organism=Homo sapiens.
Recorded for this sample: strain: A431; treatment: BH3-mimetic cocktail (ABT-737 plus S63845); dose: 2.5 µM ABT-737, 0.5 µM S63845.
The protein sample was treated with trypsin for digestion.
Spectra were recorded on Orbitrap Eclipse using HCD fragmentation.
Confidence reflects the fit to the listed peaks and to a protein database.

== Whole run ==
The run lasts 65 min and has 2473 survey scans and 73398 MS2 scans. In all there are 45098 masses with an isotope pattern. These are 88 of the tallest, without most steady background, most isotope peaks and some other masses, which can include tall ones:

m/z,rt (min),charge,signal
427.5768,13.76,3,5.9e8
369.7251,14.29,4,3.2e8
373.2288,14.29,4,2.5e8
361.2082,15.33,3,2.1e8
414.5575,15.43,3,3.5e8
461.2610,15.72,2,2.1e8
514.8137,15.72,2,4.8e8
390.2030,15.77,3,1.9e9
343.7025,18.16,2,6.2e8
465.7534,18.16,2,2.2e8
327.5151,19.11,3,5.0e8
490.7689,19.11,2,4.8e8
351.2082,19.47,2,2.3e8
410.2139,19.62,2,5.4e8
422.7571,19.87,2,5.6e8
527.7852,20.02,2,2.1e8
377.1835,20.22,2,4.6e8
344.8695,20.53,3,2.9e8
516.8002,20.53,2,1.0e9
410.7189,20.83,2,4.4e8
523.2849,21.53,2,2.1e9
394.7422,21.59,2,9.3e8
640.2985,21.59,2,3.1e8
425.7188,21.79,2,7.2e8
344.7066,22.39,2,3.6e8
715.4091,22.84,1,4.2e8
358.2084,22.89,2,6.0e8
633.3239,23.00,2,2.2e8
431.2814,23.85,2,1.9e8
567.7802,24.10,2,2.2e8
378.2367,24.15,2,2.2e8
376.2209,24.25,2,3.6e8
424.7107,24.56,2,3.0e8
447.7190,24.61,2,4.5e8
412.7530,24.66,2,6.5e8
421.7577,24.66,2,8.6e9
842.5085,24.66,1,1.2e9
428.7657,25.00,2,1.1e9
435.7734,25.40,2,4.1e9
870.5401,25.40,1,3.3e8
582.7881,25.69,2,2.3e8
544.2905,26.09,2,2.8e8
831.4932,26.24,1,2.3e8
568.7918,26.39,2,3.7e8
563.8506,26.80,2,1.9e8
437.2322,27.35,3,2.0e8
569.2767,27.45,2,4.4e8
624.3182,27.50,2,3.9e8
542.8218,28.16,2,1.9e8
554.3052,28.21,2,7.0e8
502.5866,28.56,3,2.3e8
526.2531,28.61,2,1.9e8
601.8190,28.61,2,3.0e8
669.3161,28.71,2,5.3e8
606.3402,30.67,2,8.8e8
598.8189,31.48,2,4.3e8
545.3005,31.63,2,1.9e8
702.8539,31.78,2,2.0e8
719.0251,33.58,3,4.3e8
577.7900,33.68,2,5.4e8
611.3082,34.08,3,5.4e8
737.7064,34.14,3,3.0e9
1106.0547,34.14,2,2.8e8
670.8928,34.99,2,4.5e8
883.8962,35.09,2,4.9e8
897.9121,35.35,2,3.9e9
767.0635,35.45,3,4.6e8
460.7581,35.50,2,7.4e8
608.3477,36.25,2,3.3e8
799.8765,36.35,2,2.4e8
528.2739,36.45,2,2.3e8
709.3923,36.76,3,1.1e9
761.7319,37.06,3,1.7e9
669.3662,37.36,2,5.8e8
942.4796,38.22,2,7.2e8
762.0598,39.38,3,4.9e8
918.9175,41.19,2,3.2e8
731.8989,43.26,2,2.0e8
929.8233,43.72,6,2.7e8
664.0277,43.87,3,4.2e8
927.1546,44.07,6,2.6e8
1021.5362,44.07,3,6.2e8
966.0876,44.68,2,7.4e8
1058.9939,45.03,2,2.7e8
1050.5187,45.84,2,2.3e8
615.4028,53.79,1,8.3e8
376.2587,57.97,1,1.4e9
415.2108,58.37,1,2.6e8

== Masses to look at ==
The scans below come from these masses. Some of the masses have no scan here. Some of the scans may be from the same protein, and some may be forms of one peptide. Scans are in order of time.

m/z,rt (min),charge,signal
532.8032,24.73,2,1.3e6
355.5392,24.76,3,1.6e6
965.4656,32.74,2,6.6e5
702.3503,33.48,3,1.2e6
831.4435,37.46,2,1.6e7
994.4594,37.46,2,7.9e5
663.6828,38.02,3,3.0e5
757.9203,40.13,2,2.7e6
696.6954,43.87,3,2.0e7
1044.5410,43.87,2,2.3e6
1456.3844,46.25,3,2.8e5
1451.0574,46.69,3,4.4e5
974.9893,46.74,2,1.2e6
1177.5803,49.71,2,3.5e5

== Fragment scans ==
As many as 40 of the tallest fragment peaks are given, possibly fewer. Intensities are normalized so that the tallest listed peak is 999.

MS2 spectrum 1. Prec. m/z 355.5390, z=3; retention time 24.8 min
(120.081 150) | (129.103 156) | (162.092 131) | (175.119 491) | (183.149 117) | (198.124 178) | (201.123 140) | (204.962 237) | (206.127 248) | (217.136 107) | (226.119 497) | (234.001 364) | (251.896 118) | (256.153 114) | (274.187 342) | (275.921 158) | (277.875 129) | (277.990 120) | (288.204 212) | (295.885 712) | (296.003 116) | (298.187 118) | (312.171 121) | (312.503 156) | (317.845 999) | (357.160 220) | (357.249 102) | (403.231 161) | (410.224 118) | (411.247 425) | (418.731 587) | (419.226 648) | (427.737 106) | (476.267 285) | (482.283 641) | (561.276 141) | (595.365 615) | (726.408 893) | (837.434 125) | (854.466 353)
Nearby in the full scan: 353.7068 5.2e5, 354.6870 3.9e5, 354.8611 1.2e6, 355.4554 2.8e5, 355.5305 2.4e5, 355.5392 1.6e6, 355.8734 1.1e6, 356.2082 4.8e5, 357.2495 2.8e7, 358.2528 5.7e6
Assignment: LPQMLAHVR
Estimated confidence: 99%
Runners-up: -
Protein: E3 ubiquitin-protein ligase LRSAM1 (LRSAM1, Q6UWE0)
Fragment assignments:
(120.081 150) = ? | (129.103 156) = ? | (162.092 131) = ? | (175.119 491) = y1+ | (183.149 117) = a2+ | (198.124 178) = int PQ-CO | (201.123 140) = ? | (204.962 237) = ? | (206.127 248) = y3++ | (217.136 107) = ? | (226.119 497) = int PQ | (234.001 364) = ? | (251.896 118) = ? | (256.153 114) = ? | (274.187 342) = y2+ | (275.921 158) = ? | (277.875 129) = ? | (277.990 120) = ? | (288.204 212) = ? | (295.885 712) = ? | (296.003 116) = ? | (298.187 118) = y5++ | (312.171 121) = ? | (312.503 156) = ? | (317.845 999) = y8+++ | (357.160 220) = int PQM | (357.249 102) = ? | (403.231 161) = ? | (410.224 118) = ? | (411.247 425) = y3+ | (418.731 587) = ? | (419.226 648) = y7-NH3++ | (427.737 106) = y7++ | (476.267 285) = y8++ | (482.283 641) = y4+ | (561.276 141) = ? | (595.365 615) = y5+ | (726.408 893) = y6+ | (837.434 125) = y7-NH3+ | (854.466 353) = y7+

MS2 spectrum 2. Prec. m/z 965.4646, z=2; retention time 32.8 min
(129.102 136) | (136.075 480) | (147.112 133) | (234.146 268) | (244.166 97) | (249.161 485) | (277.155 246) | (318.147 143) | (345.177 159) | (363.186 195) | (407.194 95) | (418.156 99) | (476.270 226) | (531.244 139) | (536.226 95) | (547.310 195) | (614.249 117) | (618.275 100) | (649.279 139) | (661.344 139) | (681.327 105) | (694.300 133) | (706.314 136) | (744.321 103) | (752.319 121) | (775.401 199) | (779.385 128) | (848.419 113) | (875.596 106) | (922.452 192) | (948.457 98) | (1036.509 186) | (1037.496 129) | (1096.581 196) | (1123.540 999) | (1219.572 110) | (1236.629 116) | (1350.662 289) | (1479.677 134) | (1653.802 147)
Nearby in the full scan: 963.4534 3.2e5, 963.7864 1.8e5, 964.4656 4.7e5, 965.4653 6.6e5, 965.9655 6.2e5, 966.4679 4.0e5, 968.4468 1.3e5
Assignment: LYSSENISNFNNALESK
Estimated confidence: 99%
Runners-up: -
Protein: PDZ and LIM domain protein 1 (PDLIM1, O00151)
Fragment assignments:
(129.102 136) = y1-H2O+ | (136.075 480) = Imm-Y | (147.112 133) = y1+ | (234.146 268) = y2+ | (244.166 97) = ? | (249.161 485) = a2+ | (277.155 246) = b2+ | (318.147 143) = ? | (345.177 159) = y3-H2O+ | (363.186 195) = y3+ | (407.194 95) = ? | (418.156 99) = int SSEN | (476.270 226) = y4+ | (531.244 139) = ? | (536.226 95) = ? | (547.310 195) = y5+ | (614.249 117) = ? | (618.275 100) = ? | (649.279 139) = ? | (661.344 139) = y6+ | (681.327 105) = ? | (694.300 133) = b6+ | (706.314 136) = ? | (744.321 103) = ? | (752.319 121) = ? | (775.401 199) = y7+ | (779.385 128) = ? | (848.419 113) = ? | (875.596 106) = ? | (922.452 192) = y8+ | (948.457 98) = ? | (1036.509 186) = y9+ | (1037.496 129) = ? | (1096.581 196) = ? | (1123.540 999) = y10+ | (1219.572 110) = y11-NH3+ | (1236.629 116) = y11+ | (1350.662 289) = y12+ | (1479.677 134) = ? | (1653.802 147) = y15+

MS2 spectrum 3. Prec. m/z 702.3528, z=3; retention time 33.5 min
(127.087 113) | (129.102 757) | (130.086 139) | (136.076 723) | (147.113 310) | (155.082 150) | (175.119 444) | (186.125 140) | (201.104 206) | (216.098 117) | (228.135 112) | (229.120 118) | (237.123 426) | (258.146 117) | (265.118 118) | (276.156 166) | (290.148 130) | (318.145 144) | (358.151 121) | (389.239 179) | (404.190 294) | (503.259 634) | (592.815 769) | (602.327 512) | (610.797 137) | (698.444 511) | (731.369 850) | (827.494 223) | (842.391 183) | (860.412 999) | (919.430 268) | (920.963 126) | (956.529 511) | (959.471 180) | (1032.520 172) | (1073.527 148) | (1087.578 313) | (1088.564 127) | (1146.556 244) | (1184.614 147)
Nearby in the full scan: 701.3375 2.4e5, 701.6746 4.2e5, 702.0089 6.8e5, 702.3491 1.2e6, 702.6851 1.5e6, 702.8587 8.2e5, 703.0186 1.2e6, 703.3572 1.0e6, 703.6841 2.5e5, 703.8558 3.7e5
Assignment: LKWM[Oxidation]QSELNVEEVVNDR
Estimated confidence: 98%
Runners-up: -
Protein: Protein MIX23 (MIX23, Q4VC31)
Fragment assignments:
(127.087 113) = ? | (129.102 757) = ? | (130.086 139) = ? | (136.076 723) = ? | (147.113 310) = ? | (155.082 150) = ? | (175.119 444) = y1+ | (186.125 140) = ? | (201.104 206) = ? | (216.098 117) = int QS | (228.135 112) = int LN | (229.120 118) = int VE | (237.123 426) = ? | (258.146 117) = ? | (265.118 118) = ? | (276.156 166) = ? | (290.148 130) = y2+ | (318.145 144) = ? | (358.151 121) = ? | (389.239 179) = ? | (404.190 294) = y3+ | (503.259 634) = y4+ | (592.815 769) = ? | (602.327 512) = y5+ | (610.797 137) = ? | (698.444 511) = ? | (731.369 850) = y6+ | (827.494 223) = ? | (842.391 183) = ? | (860.412 999) = y7+ | (919.430 268) = b7+ | (920.963 126) = ? | (956.529 511) = ? | (959.471 180) = ? | (1032.520 172) = b8+ | (1073.527 148) = y9+ | (1087.578 313) = ? | (1088.564 127) = ? | (1146.556 244) = b9+ | (1184.614 147) = ?

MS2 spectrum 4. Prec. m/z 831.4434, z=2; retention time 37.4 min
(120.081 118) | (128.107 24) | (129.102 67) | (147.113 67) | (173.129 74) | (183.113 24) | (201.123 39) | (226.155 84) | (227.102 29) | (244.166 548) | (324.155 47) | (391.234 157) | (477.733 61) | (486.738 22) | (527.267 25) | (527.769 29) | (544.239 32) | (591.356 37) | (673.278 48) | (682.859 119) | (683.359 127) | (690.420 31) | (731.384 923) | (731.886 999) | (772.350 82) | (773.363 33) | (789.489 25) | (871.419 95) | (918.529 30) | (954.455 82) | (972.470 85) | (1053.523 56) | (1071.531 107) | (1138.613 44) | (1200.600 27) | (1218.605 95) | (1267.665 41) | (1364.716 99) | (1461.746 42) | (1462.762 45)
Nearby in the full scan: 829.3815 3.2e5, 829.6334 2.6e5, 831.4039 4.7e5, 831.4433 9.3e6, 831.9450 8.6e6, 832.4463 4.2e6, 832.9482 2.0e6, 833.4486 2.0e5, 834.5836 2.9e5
Assignment: VTPPEGYEVVTVFPK
Estimated confidence: 99%
Runners-up: -
Protein: PDZ and LIM domain protein 1 (PDLIM1, O00151)
Fragment assignments:
(120.081 118) = Imm-F | (128.107 24) = ? | (129.102 67) = y1-H2O+ | (147.113 67) = y1+ | (173.129 74) = a2+ | (183.113 24) = b2-H2O+ | (201.123 39) = b2+ | (226.155 84) = y2-H2O+ | (227.102 29) = int PE | (244.166 548) = y2+ | (324.155 47) = int PPE | (391.234 157) = y3+ | (477.733 61) = ? | (486.738 22) = ? | (527.267 25) = ? | (527.769 29) = ? | (544.239 32) = int PPEGY | (591.356 37) = y5+ | (673.278 48) = ? | (682.859 119) = y12++ | (683.359 127) = y12++ iso1 | (690.420 31) = y6+ | (731.384 923) = y13++ | (731.886 999) = y13++ iso1 | (772.350 82) = ? | (773.363 33) = ? | (789.489 25) = y7+ | (871.419 95) = ? | (918.529 30) = y8+ | (954.455 82) = b9-H2O+ | (972.470 85) = b9+ | (1053.523 56) = b10-H2O+ | (1071.531 107) = b10+ | (1138.613 44) = y10+ | (1200.600 27) = ? | (1218.605 95) = ? | (1267.665 41) = y11+ | (1364.716 99) = y12+ | (1461.746 42) = y13+ | (1462.762 45) = y13+ iso1

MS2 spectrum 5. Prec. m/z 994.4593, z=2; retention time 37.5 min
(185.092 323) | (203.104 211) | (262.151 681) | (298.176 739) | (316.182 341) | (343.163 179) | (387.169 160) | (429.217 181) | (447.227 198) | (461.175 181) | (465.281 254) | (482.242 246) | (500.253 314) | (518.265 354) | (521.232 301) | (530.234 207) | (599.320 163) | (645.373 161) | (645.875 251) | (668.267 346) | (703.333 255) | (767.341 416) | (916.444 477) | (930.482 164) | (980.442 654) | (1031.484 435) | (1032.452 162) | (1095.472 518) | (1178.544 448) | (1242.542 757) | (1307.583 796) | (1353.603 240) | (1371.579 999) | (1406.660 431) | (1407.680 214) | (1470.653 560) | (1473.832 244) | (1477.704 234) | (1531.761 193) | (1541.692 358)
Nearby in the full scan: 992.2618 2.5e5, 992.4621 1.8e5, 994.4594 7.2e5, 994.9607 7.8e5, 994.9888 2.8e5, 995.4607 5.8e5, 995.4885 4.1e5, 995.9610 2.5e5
Assignment: TTIMAVEFDGGVVM[Oxidation]GSDSR
Estimated confidence: 99%
Runners-up: -
Protein: Proteasome subunit beta type-9 (PSMB9, P28065)
Fragment assignments:
(185.092 323) = b2-H2O+ | (203.104 211) = b2+ | (262.151 681) = y2+ | (298.176 739) = b3-H2O+ | (316.182 341) = ? | (343.163 179) = ? | (387.169 160) = ? | (429.217 181) = b4-H2O+ | (447.227 198) = b4+ | (461.175 181) = ? | (465.281 254) = ? | (482.242 246) = ? | (500.253 314) = b5-H2O+ | (518.265 354) = b5+ | (521.232 301) = y5+ | (530.234 207) = ? | (599.320 163) = b6-H2O+ | (645.373 161) = ? | (645.875 251) = ? | (668.267 346) = y6+ | (703.333 255) = y7-CH4SO+ | (767.341 416) = y7+ | (916.444 477) = y10-CH4SO+ | (930.482 164) = ? | (980.442 654) = y10+ | (1031.484 435) = ? | (1032.452 162) = ? | (1095.472 518) = y11+ | (1178.544 448) = y12-CH4SO+ | (1242.542 757) = y12+ | (1307.583 796) = y13-CH4SO+ | (1353.603 240) = ? | (1371.579 999) = y13+ | (1406.660 431) = y14-CH4SO+ | (1407.680 214) = ? | (1470.653 560) = y14+ | (1473.832 244) = ? | (1477.704 234) = ? | (1531.761 193) = ? | (1541.692 358) = y15+

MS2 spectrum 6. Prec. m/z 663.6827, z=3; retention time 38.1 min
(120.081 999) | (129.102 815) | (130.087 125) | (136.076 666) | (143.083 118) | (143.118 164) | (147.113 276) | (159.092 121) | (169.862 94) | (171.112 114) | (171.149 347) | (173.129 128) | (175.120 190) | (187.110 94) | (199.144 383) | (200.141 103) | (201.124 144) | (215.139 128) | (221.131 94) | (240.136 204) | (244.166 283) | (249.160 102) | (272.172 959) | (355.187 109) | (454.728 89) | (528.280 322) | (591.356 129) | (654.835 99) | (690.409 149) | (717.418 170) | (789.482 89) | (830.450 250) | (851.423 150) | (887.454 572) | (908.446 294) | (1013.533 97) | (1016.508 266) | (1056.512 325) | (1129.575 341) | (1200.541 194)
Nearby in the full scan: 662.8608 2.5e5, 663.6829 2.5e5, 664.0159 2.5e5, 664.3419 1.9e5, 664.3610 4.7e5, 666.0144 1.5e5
Against scan 4, this peptide measures about 327.15 Da heavier. Shared peaks include that scan's y1+, y2+, y5+, y6+ and y7+. Moved by the same mass: that scan's b2+ to 528.280 (b4+ here).
Assignment: [Acetyl]-ERVTPPEGYEVVTVFPK
Estimated confidence: 70%
Runners-up: -
Protein: PDZ and LIM domain protein 1 (PDLIM1, O00151), if the peptide is right
Fragment assignments:
(120.081 999) = Imm-F | (129.102 815) = y1-H2O+ | (130.087 125) = y1-NH3+ | (136.076 666) = Imm-Y | (143.083 118) = ? | (143.118 164) = ? | (147.113 276) = y1+ | (159.092 121) = ? | (169.862 94) = ? | (171.112 114) = ? | (171.149 347) = ? | (173.129 128) = ? | (175.120 190) = ? | (187.110 94) = ? | (199.144 383) = ? | (200.141 103) = ? | (201.124 144) = ? | (215.139 128) = ? | (221.131 94) = ? | (240.136 204) = ? | (244.166 283) = y2+ | (249.160 102) = ? | (272.172 959) = ? | (355.187 109) = ? | (454.728 89) = b8++ | (528.280 322) = b4+ | (591.356 129) = y5+ | (654.835 99) = ? | (690.409 149) = y6+ | (717.418 170) = ? | (789.482 89) = y7+ | (830.450 250) = ? | (851.423 150) = b7+ | (887.454 572) = ? | (908.446 294) = b8+ | (1013.533 97) = ? | (1016.508 266) = ? | (1056.512 325) = ? | (1129.575 341) = ? | (1200.541 194) = b10+

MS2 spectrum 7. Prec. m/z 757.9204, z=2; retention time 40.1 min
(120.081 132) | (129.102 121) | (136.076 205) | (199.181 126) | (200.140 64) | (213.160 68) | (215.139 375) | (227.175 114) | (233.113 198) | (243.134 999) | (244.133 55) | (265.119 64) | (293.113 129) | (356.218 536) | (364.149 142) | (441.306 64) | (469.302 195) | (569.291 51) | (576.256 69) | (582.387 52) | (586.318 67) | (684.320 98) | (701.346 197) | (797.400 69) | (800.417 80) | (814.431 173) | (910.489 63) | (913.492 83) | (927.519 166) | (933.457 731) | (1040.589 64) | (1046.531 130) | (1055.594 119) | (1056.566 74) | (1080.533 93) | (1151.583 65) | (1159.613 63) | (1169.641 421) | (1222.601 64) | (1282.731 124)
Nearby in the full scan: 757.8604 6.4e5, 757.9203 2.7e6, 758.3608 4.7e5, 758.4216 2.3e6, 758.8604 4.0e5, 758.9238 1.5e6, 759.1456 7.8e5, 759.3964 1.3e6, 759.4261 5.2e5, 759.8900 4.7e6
Assignment: LELLIDKTENLVD
Estimated confidence: 99%
Runners-up: -
Protein: Vesicle-associated membrane protein 7 (VAMP7, P51809)
Fragment assignments:
(120.081 132) = ? | (129.102 121) = ? | (136.076 205) = ? | (199.181 126) = int LL-CO | (200.140 64) = ? | (213.160 68) = int LV | (215.139 375) = a2+ | (227.175 114) = int LL | (233.113 198) = y2+ | (243.134 999) = b2+ | (244.133 55) = ? | (265.119 64) = ? | (293.113 129) = ? | (356.218 536) = b3+ | (364.149 142) = ? | (441.306 64) = a4+ | (469.302 195) = b4+ | (569.291 51) = ? | (576.256 69) = ? | (582.387 52) = b5+ | (586.318 67) = ? | (684.320 98) = ? | (701.346 197) = ? | (797.400 69) = ? | (800.417 80) = y7-H2O+ | (814.431 173) = ? | (910.489 63) = ? | (913.492 83) = ? | (927.519 166) = ? | (933.457 731) = y8+ | (1040.589 64) = ? | (1046.531 130) = y9+ | (1055.594 119) = b9+ | (1056.566 74) = ? | (1080.533 93) = ? | (1151.583 65) = ? | (1159.613 63) = y10+ | (1169.641 421) = b10+ | (1222.601 64) = ? | (1282.731 124) = b11+

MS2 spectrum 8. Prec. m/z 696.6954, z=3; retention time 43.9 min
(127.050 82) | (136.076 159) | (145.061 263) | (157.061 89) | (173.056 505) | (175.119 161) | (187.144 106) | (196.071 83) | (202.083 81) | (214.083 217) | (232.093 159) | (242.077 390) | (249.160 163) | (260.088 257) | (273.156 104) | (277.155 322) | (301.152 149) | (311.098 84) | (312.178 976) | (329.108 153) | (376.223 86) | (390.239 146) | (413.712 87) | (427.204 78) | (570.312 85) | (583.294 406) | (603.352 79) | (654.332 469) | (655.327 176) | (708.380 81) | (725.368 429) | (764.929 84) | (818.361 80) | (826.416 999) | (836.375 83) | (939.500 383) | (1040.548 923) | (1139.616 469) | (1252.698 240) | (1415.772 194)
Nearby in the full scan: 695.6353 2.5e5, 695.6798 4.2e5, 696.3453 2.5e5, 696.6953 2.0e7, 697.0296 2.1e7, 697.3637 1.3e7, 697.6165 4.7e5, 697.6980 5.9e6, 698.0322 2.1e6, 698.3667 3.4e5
Assignment: DGSSGGVIYLVTITAAGVDHR
Estimated confidence: 99%
Runners-up: -
Protein: Proteasome subunit beta type-9 (PSMB9, P28065)
Fragment assignments:
(127.050 82) = ? | (136.076 159) = Imm-Y | (145.061 263) = a2+ | (157.061 89) = ? | (173.056 505) = b2+ | (175.119 161) = y1+ | (187.144 106) = ? | (196.071 83) = ? | (202.083 81) = int SGG | (214.083 217) = ? | (232.093 159) = a3+ | (242.077 390) = b3-H2O+ | (249.160 163) = int IY-CO | (260.088 257) = b3+ | (273.156 104) = ? | (277.155 322) = int IY | (301.152 149) = int SGGV | (311.098 84) = ? | (312.178 976) = y2+ | (329.108 153) = b4-H2O+ | (376.223 86) = int VIY | (390.239 146) = int IYL | (413.712 87) = y8++ | (427.204 78) = y3+ | (570.312 85) = y11++ | (583.294 406) = y5+ | (603.352 79) = ? | (654.332 469) = y6+ | (655.327 176) = ? | (708.380 81) = y13++ | (725.368 429) = y7+ | (764.929 84) = y14++ | (818.361 80) = b9-H2O+ | (826.416 999) = y8+ | (836.375 83) = b9+ | (939.500 383) = y9+ | (1040.548 923) = y10+ | (1139.616 469) = y11+ | (1252.698 240) = y12+ | (1415.772 194) = y13+

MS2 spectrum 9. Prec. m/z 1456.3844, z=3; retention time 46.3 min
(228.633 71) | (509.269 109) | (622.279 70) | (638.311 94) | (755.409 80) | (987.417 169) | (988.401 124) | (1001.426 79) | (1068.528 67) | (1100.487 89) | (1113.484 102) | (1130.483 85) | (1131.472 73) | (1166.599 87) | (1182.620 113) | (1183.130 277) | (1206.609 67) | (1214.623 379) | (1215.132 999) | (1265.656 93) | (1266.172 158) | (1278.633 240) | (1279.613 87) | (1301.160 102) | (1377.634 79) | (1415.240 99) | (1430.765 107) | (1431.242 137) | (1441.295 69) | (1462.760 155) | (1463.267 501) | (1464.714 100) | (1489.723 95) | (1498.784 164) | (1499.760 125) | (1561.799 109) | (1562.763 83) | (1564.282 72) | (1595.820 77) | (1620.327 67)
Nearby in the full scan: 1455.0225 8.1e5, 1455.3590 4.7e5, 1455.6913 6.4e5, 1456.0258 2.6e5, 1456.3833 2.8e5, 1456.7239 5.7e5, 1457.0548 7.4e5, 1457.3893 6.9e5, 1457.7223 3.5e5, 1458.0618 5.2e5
Assignment: LLDQC[Carbamidomethyl]ENQELEAPGGIATPPVYGQLLALYLLHNDM[Oxidation]NNAR
Estimated confidence: 60%
Runners-up: -
Protein: COP9 signalosome complex subunit 8 (COPS8, Q99627), if the peptide is right
Fragment assignments:
(228.633 71) = ? | (509.269 109) = ? | (622.279 70) = ? | (638.311 94) = ? | (755.409 80) = ? | (987.417 169) = y8+ | (988.401 124) = ? | (1001.426 79) = b8+ | (1068.528 67) = ? | (1100.487 89) = y9+ | (1113.484 102) = ? | (1130.483 85) = b9+ | (1131.472 73) = ? | (1166.599 87) = ? | (1182.620 113) = y21-CH4SO++ | (1183.130 277) = y21-CH4SO++ iso1 | (1206.609 67) = ? | (1214.623 379) = y21++ | (1215.132 999) = y21++ iso1 | (1265.656 93) = ? | (1266.172 158) = ? | (1278.633 240) = ? | (1279.613 87) = ? | (1301.160 102) = ? | (1377.634 79) = ? | (1415.240 99) = ? | (1430.765 107) = y27-CH4SO++ | (1431.242 137) = ? | (1441.295 69) = ? | (1462.760 155) = y27++ | (1463.267 501) = y27++ iso1 | (1464.714 100) = ? | (1489.723 95) = y12+ | (1498.784 164) = ? | (1499.760 125) = ? | (1561.799 109) = ? | (1562.763 83) = ? | (1564.282 72) = ? | (1595.820 77) = ? | (1620.327 67) = ?

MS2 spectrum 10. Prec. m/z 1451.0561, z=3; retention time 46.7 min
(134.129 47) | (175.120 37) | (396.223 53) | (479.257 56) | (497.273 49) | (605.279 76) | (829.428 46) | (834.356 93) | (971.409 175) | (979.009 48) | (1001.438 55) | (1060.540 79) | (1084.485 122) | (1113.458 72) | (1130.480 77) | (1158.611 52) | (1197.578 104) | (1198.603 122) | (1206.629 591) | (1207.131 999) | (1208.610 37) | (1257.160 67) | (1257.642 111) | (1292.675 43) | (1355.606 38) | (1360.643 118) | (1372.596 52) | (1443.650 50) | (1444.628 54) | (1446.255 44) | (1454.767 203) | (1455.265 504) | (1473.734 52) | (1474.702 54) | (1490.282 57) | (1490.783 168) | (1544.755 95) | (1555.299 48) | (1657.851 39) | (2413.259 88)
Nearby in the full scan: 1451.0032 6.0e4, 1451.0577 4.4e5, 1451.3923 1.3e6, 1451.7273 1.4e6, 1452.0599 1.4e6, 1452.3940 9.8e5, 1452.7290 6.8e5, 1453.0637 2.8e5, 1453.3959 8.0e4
Assignment: LLDQC[Carbamidomethyl]ENQELEAPGGIATPPVYGQLLALYLLHNDMNNAR
Estimated confidence: 90%
Runners-up: -
Protein: COP9 signalosome complex subunit 8 (COPS8, Q99627)
Fragment assignments:
(134.129 47) = ? | (175.120 37) = y1+ | (396.223 53) = int PGGIA | (479.257 56) = ? | (497.273 49) = int PGGIAT | (605.279 76) = y5+ | (829.428 46) = y14++ | (834.356 93) = y7+ | (971.409 175) = y8+ | (979.009 48) = ? | (1001.438 55) = b8+ | (1060.540 79) = ? | (1084.485 122) = y9+ | (1113.458 72) = b9-NH3+ | (1130.480 77) = b9+ | (1158.611 52) = ? | (1197.578 104) = y10+ | (1198.603 122) = ? | (1206.629 591) = y21++ | (1207.131 999) = y21++ iso1 | (1208.610 37) = ? | (1257.160 67) = y22++ | (1257.642 111) = ? | (1292.675 43) = y23++ | (1355.606 38) = ? | (1360.643 118) = y11+ | (1372.596 52) = b11+ | (1443.650 50) = b12+ | (1444.628 54) = ? | (1446.255 44) = y27-NH3++ | (1454.767 203) = y27++ | (1455.265 504) = y27++ iso1 | (1473.734 52) = y12+ | (1474.702 54) = ? | (1490.282 57) = y28++ | (1490.783 168) = y28++ iso1 | (1544.755 95) = y13+ | (1555.299 48) = ? | (1657.851 39) = y14+ | (2413.259 88) = ?

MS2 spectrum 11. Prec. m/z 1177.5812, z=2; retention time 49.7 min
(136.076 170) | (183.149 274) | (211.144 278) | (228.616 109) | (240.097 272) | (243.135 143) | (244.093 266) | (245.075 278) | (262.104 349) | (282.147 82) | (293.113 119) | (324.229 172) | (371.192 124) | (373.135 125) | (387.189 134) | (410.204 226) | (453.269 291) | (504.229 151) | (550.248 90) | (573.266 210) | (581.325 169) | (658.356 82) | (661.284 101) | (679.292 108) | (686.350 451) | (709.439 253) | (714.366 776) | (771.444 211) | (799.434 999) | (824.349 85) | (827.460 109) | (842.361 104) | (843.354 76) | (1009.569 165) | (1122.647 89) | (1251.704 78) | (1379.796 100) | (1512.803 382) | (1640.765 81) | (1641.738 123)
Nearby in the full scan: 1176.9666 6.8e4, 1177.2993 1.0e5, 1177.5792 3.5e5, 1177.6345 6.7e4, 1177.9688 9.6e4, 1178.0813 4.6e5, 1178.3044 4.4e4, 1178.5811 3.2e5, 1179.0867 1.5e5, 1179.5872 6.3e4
Assignment: ESGLEYYPPSQYLLPILEQD
Estimated confidence: 90%
Runners-up: -
Protein: E3 ubiquitin-protein ligase LRSAM1 (LRSAM1, Q6UWE0)
Fragment assignments:
(136.076 170) = Imm-Y | (183.149 274) = ? | (211.144 278) = ? | (228.616 109) = ? | (240.097 272) = ? | (243.135 143) = ? | (244.093 266) = y2-H2O+ | (245.075 278) = y2-NH3+ | (262.104 349) = y2+ | (282.147 82) = int PPS | (293.113 119) = ? | (324.229 172) = int LLP | (371.192 124) = int LEQ | (373.135 125) = y3-H2O+ | (387.189 134) = b4+ | (410.204 226) = int PPSQ | (453.269 291) = int PILE | (504.229 151) = y4+ | (550.248 90) = ? | (573.266 210) = int PPSQY | (581.325 169) = ? | (658.356 82) = ? | (661.284 101) = b6-H2O+ | (679.292 108) = b6+ | (686.350 451) = int PPSQYL | (709.439 253) = ? | (714.366 776) = y6+ | (771.444 211) = ? | (799.434 999) = ? | (824.349 85) = b7-H2O+ | (827.460 109) = y7+ | (842.361 104) = b7+ | (843.354 76) = ? | (1009.569 165) = ? | (1122.647 89) = ? | (1251.704 78) = ? | (1379.796 100) = ? | (1512.803 382) = y13+ | (1640.765 81) = b14+ | (1641.738 123) = ?

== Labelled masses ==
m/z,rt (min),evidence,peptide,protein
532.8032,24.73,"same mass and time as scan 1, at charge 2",LPQMLAHVR,LRSAM1
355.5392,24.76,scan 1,LPQMLAHVR,LRSAM1
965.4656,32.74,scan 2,LYSSENISNFNNALESK,PDLIM1
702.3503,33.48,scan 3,LKWM[Oxidation]QSELNVEEVVNDR,MIX23
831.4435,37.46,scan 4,VTPPEGYEVVTVFPK,PDLIM1
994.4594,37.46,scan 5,TTIMAVEFDGGVVM[Oxidation]GSDSR,PSMB9
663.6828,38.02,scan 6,[Acetyl]-ERVTPPEGYEVVTVFPK (uncertain),"PDLIM1, if the peptide is right"
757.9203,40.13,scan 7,LELLIDKTENLVD,VAMP7
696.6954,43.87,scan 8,DGSSGGVIYLVTITAAGVDHR,PSMB9
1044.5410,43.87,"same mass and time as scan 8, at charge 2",DGSSGGVIYLVTITAAGVDHR,PSMB9
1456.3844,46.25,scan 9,LLDQC[Carbamidomethyl]ENQELEAPGGIATPPVYGQLLALYLLHNDM[Oxidation]NNAR (uncertain),"COPS8, if the peptide is right"
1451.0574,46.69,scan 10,LLDQC[Carbamidomethyl]ENQELEAPGGIATPPVYGQLLALYLLHNDMNNAR,COPS8
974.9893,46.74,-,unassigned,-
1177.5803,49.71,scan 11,ESGLEYYPPSQYLLPILEQD,LRSAM1

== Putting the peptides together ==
- Scans 1 and 11: 2 peptides of E3 ubiquitin-protein ligase LRSAM1 (LRSAM1, Q6UWE0). These scans cover residues 165-173 and 207-226 of its 723 residues.
- Scans 2 and 4: 2 peptides of PDZ and LIM domain protein 1 (PDLIM1, O00151). These scans cover residues 150-166 and 315-329 of its 329 residues. Scan 6 may belong here too.
- Scans 5 and 8: 2 peptides of Proteasome subunit beta type-9 (PSMB9, P28065). These scans cover residues 21-39 and 186-206 of its 219 residues.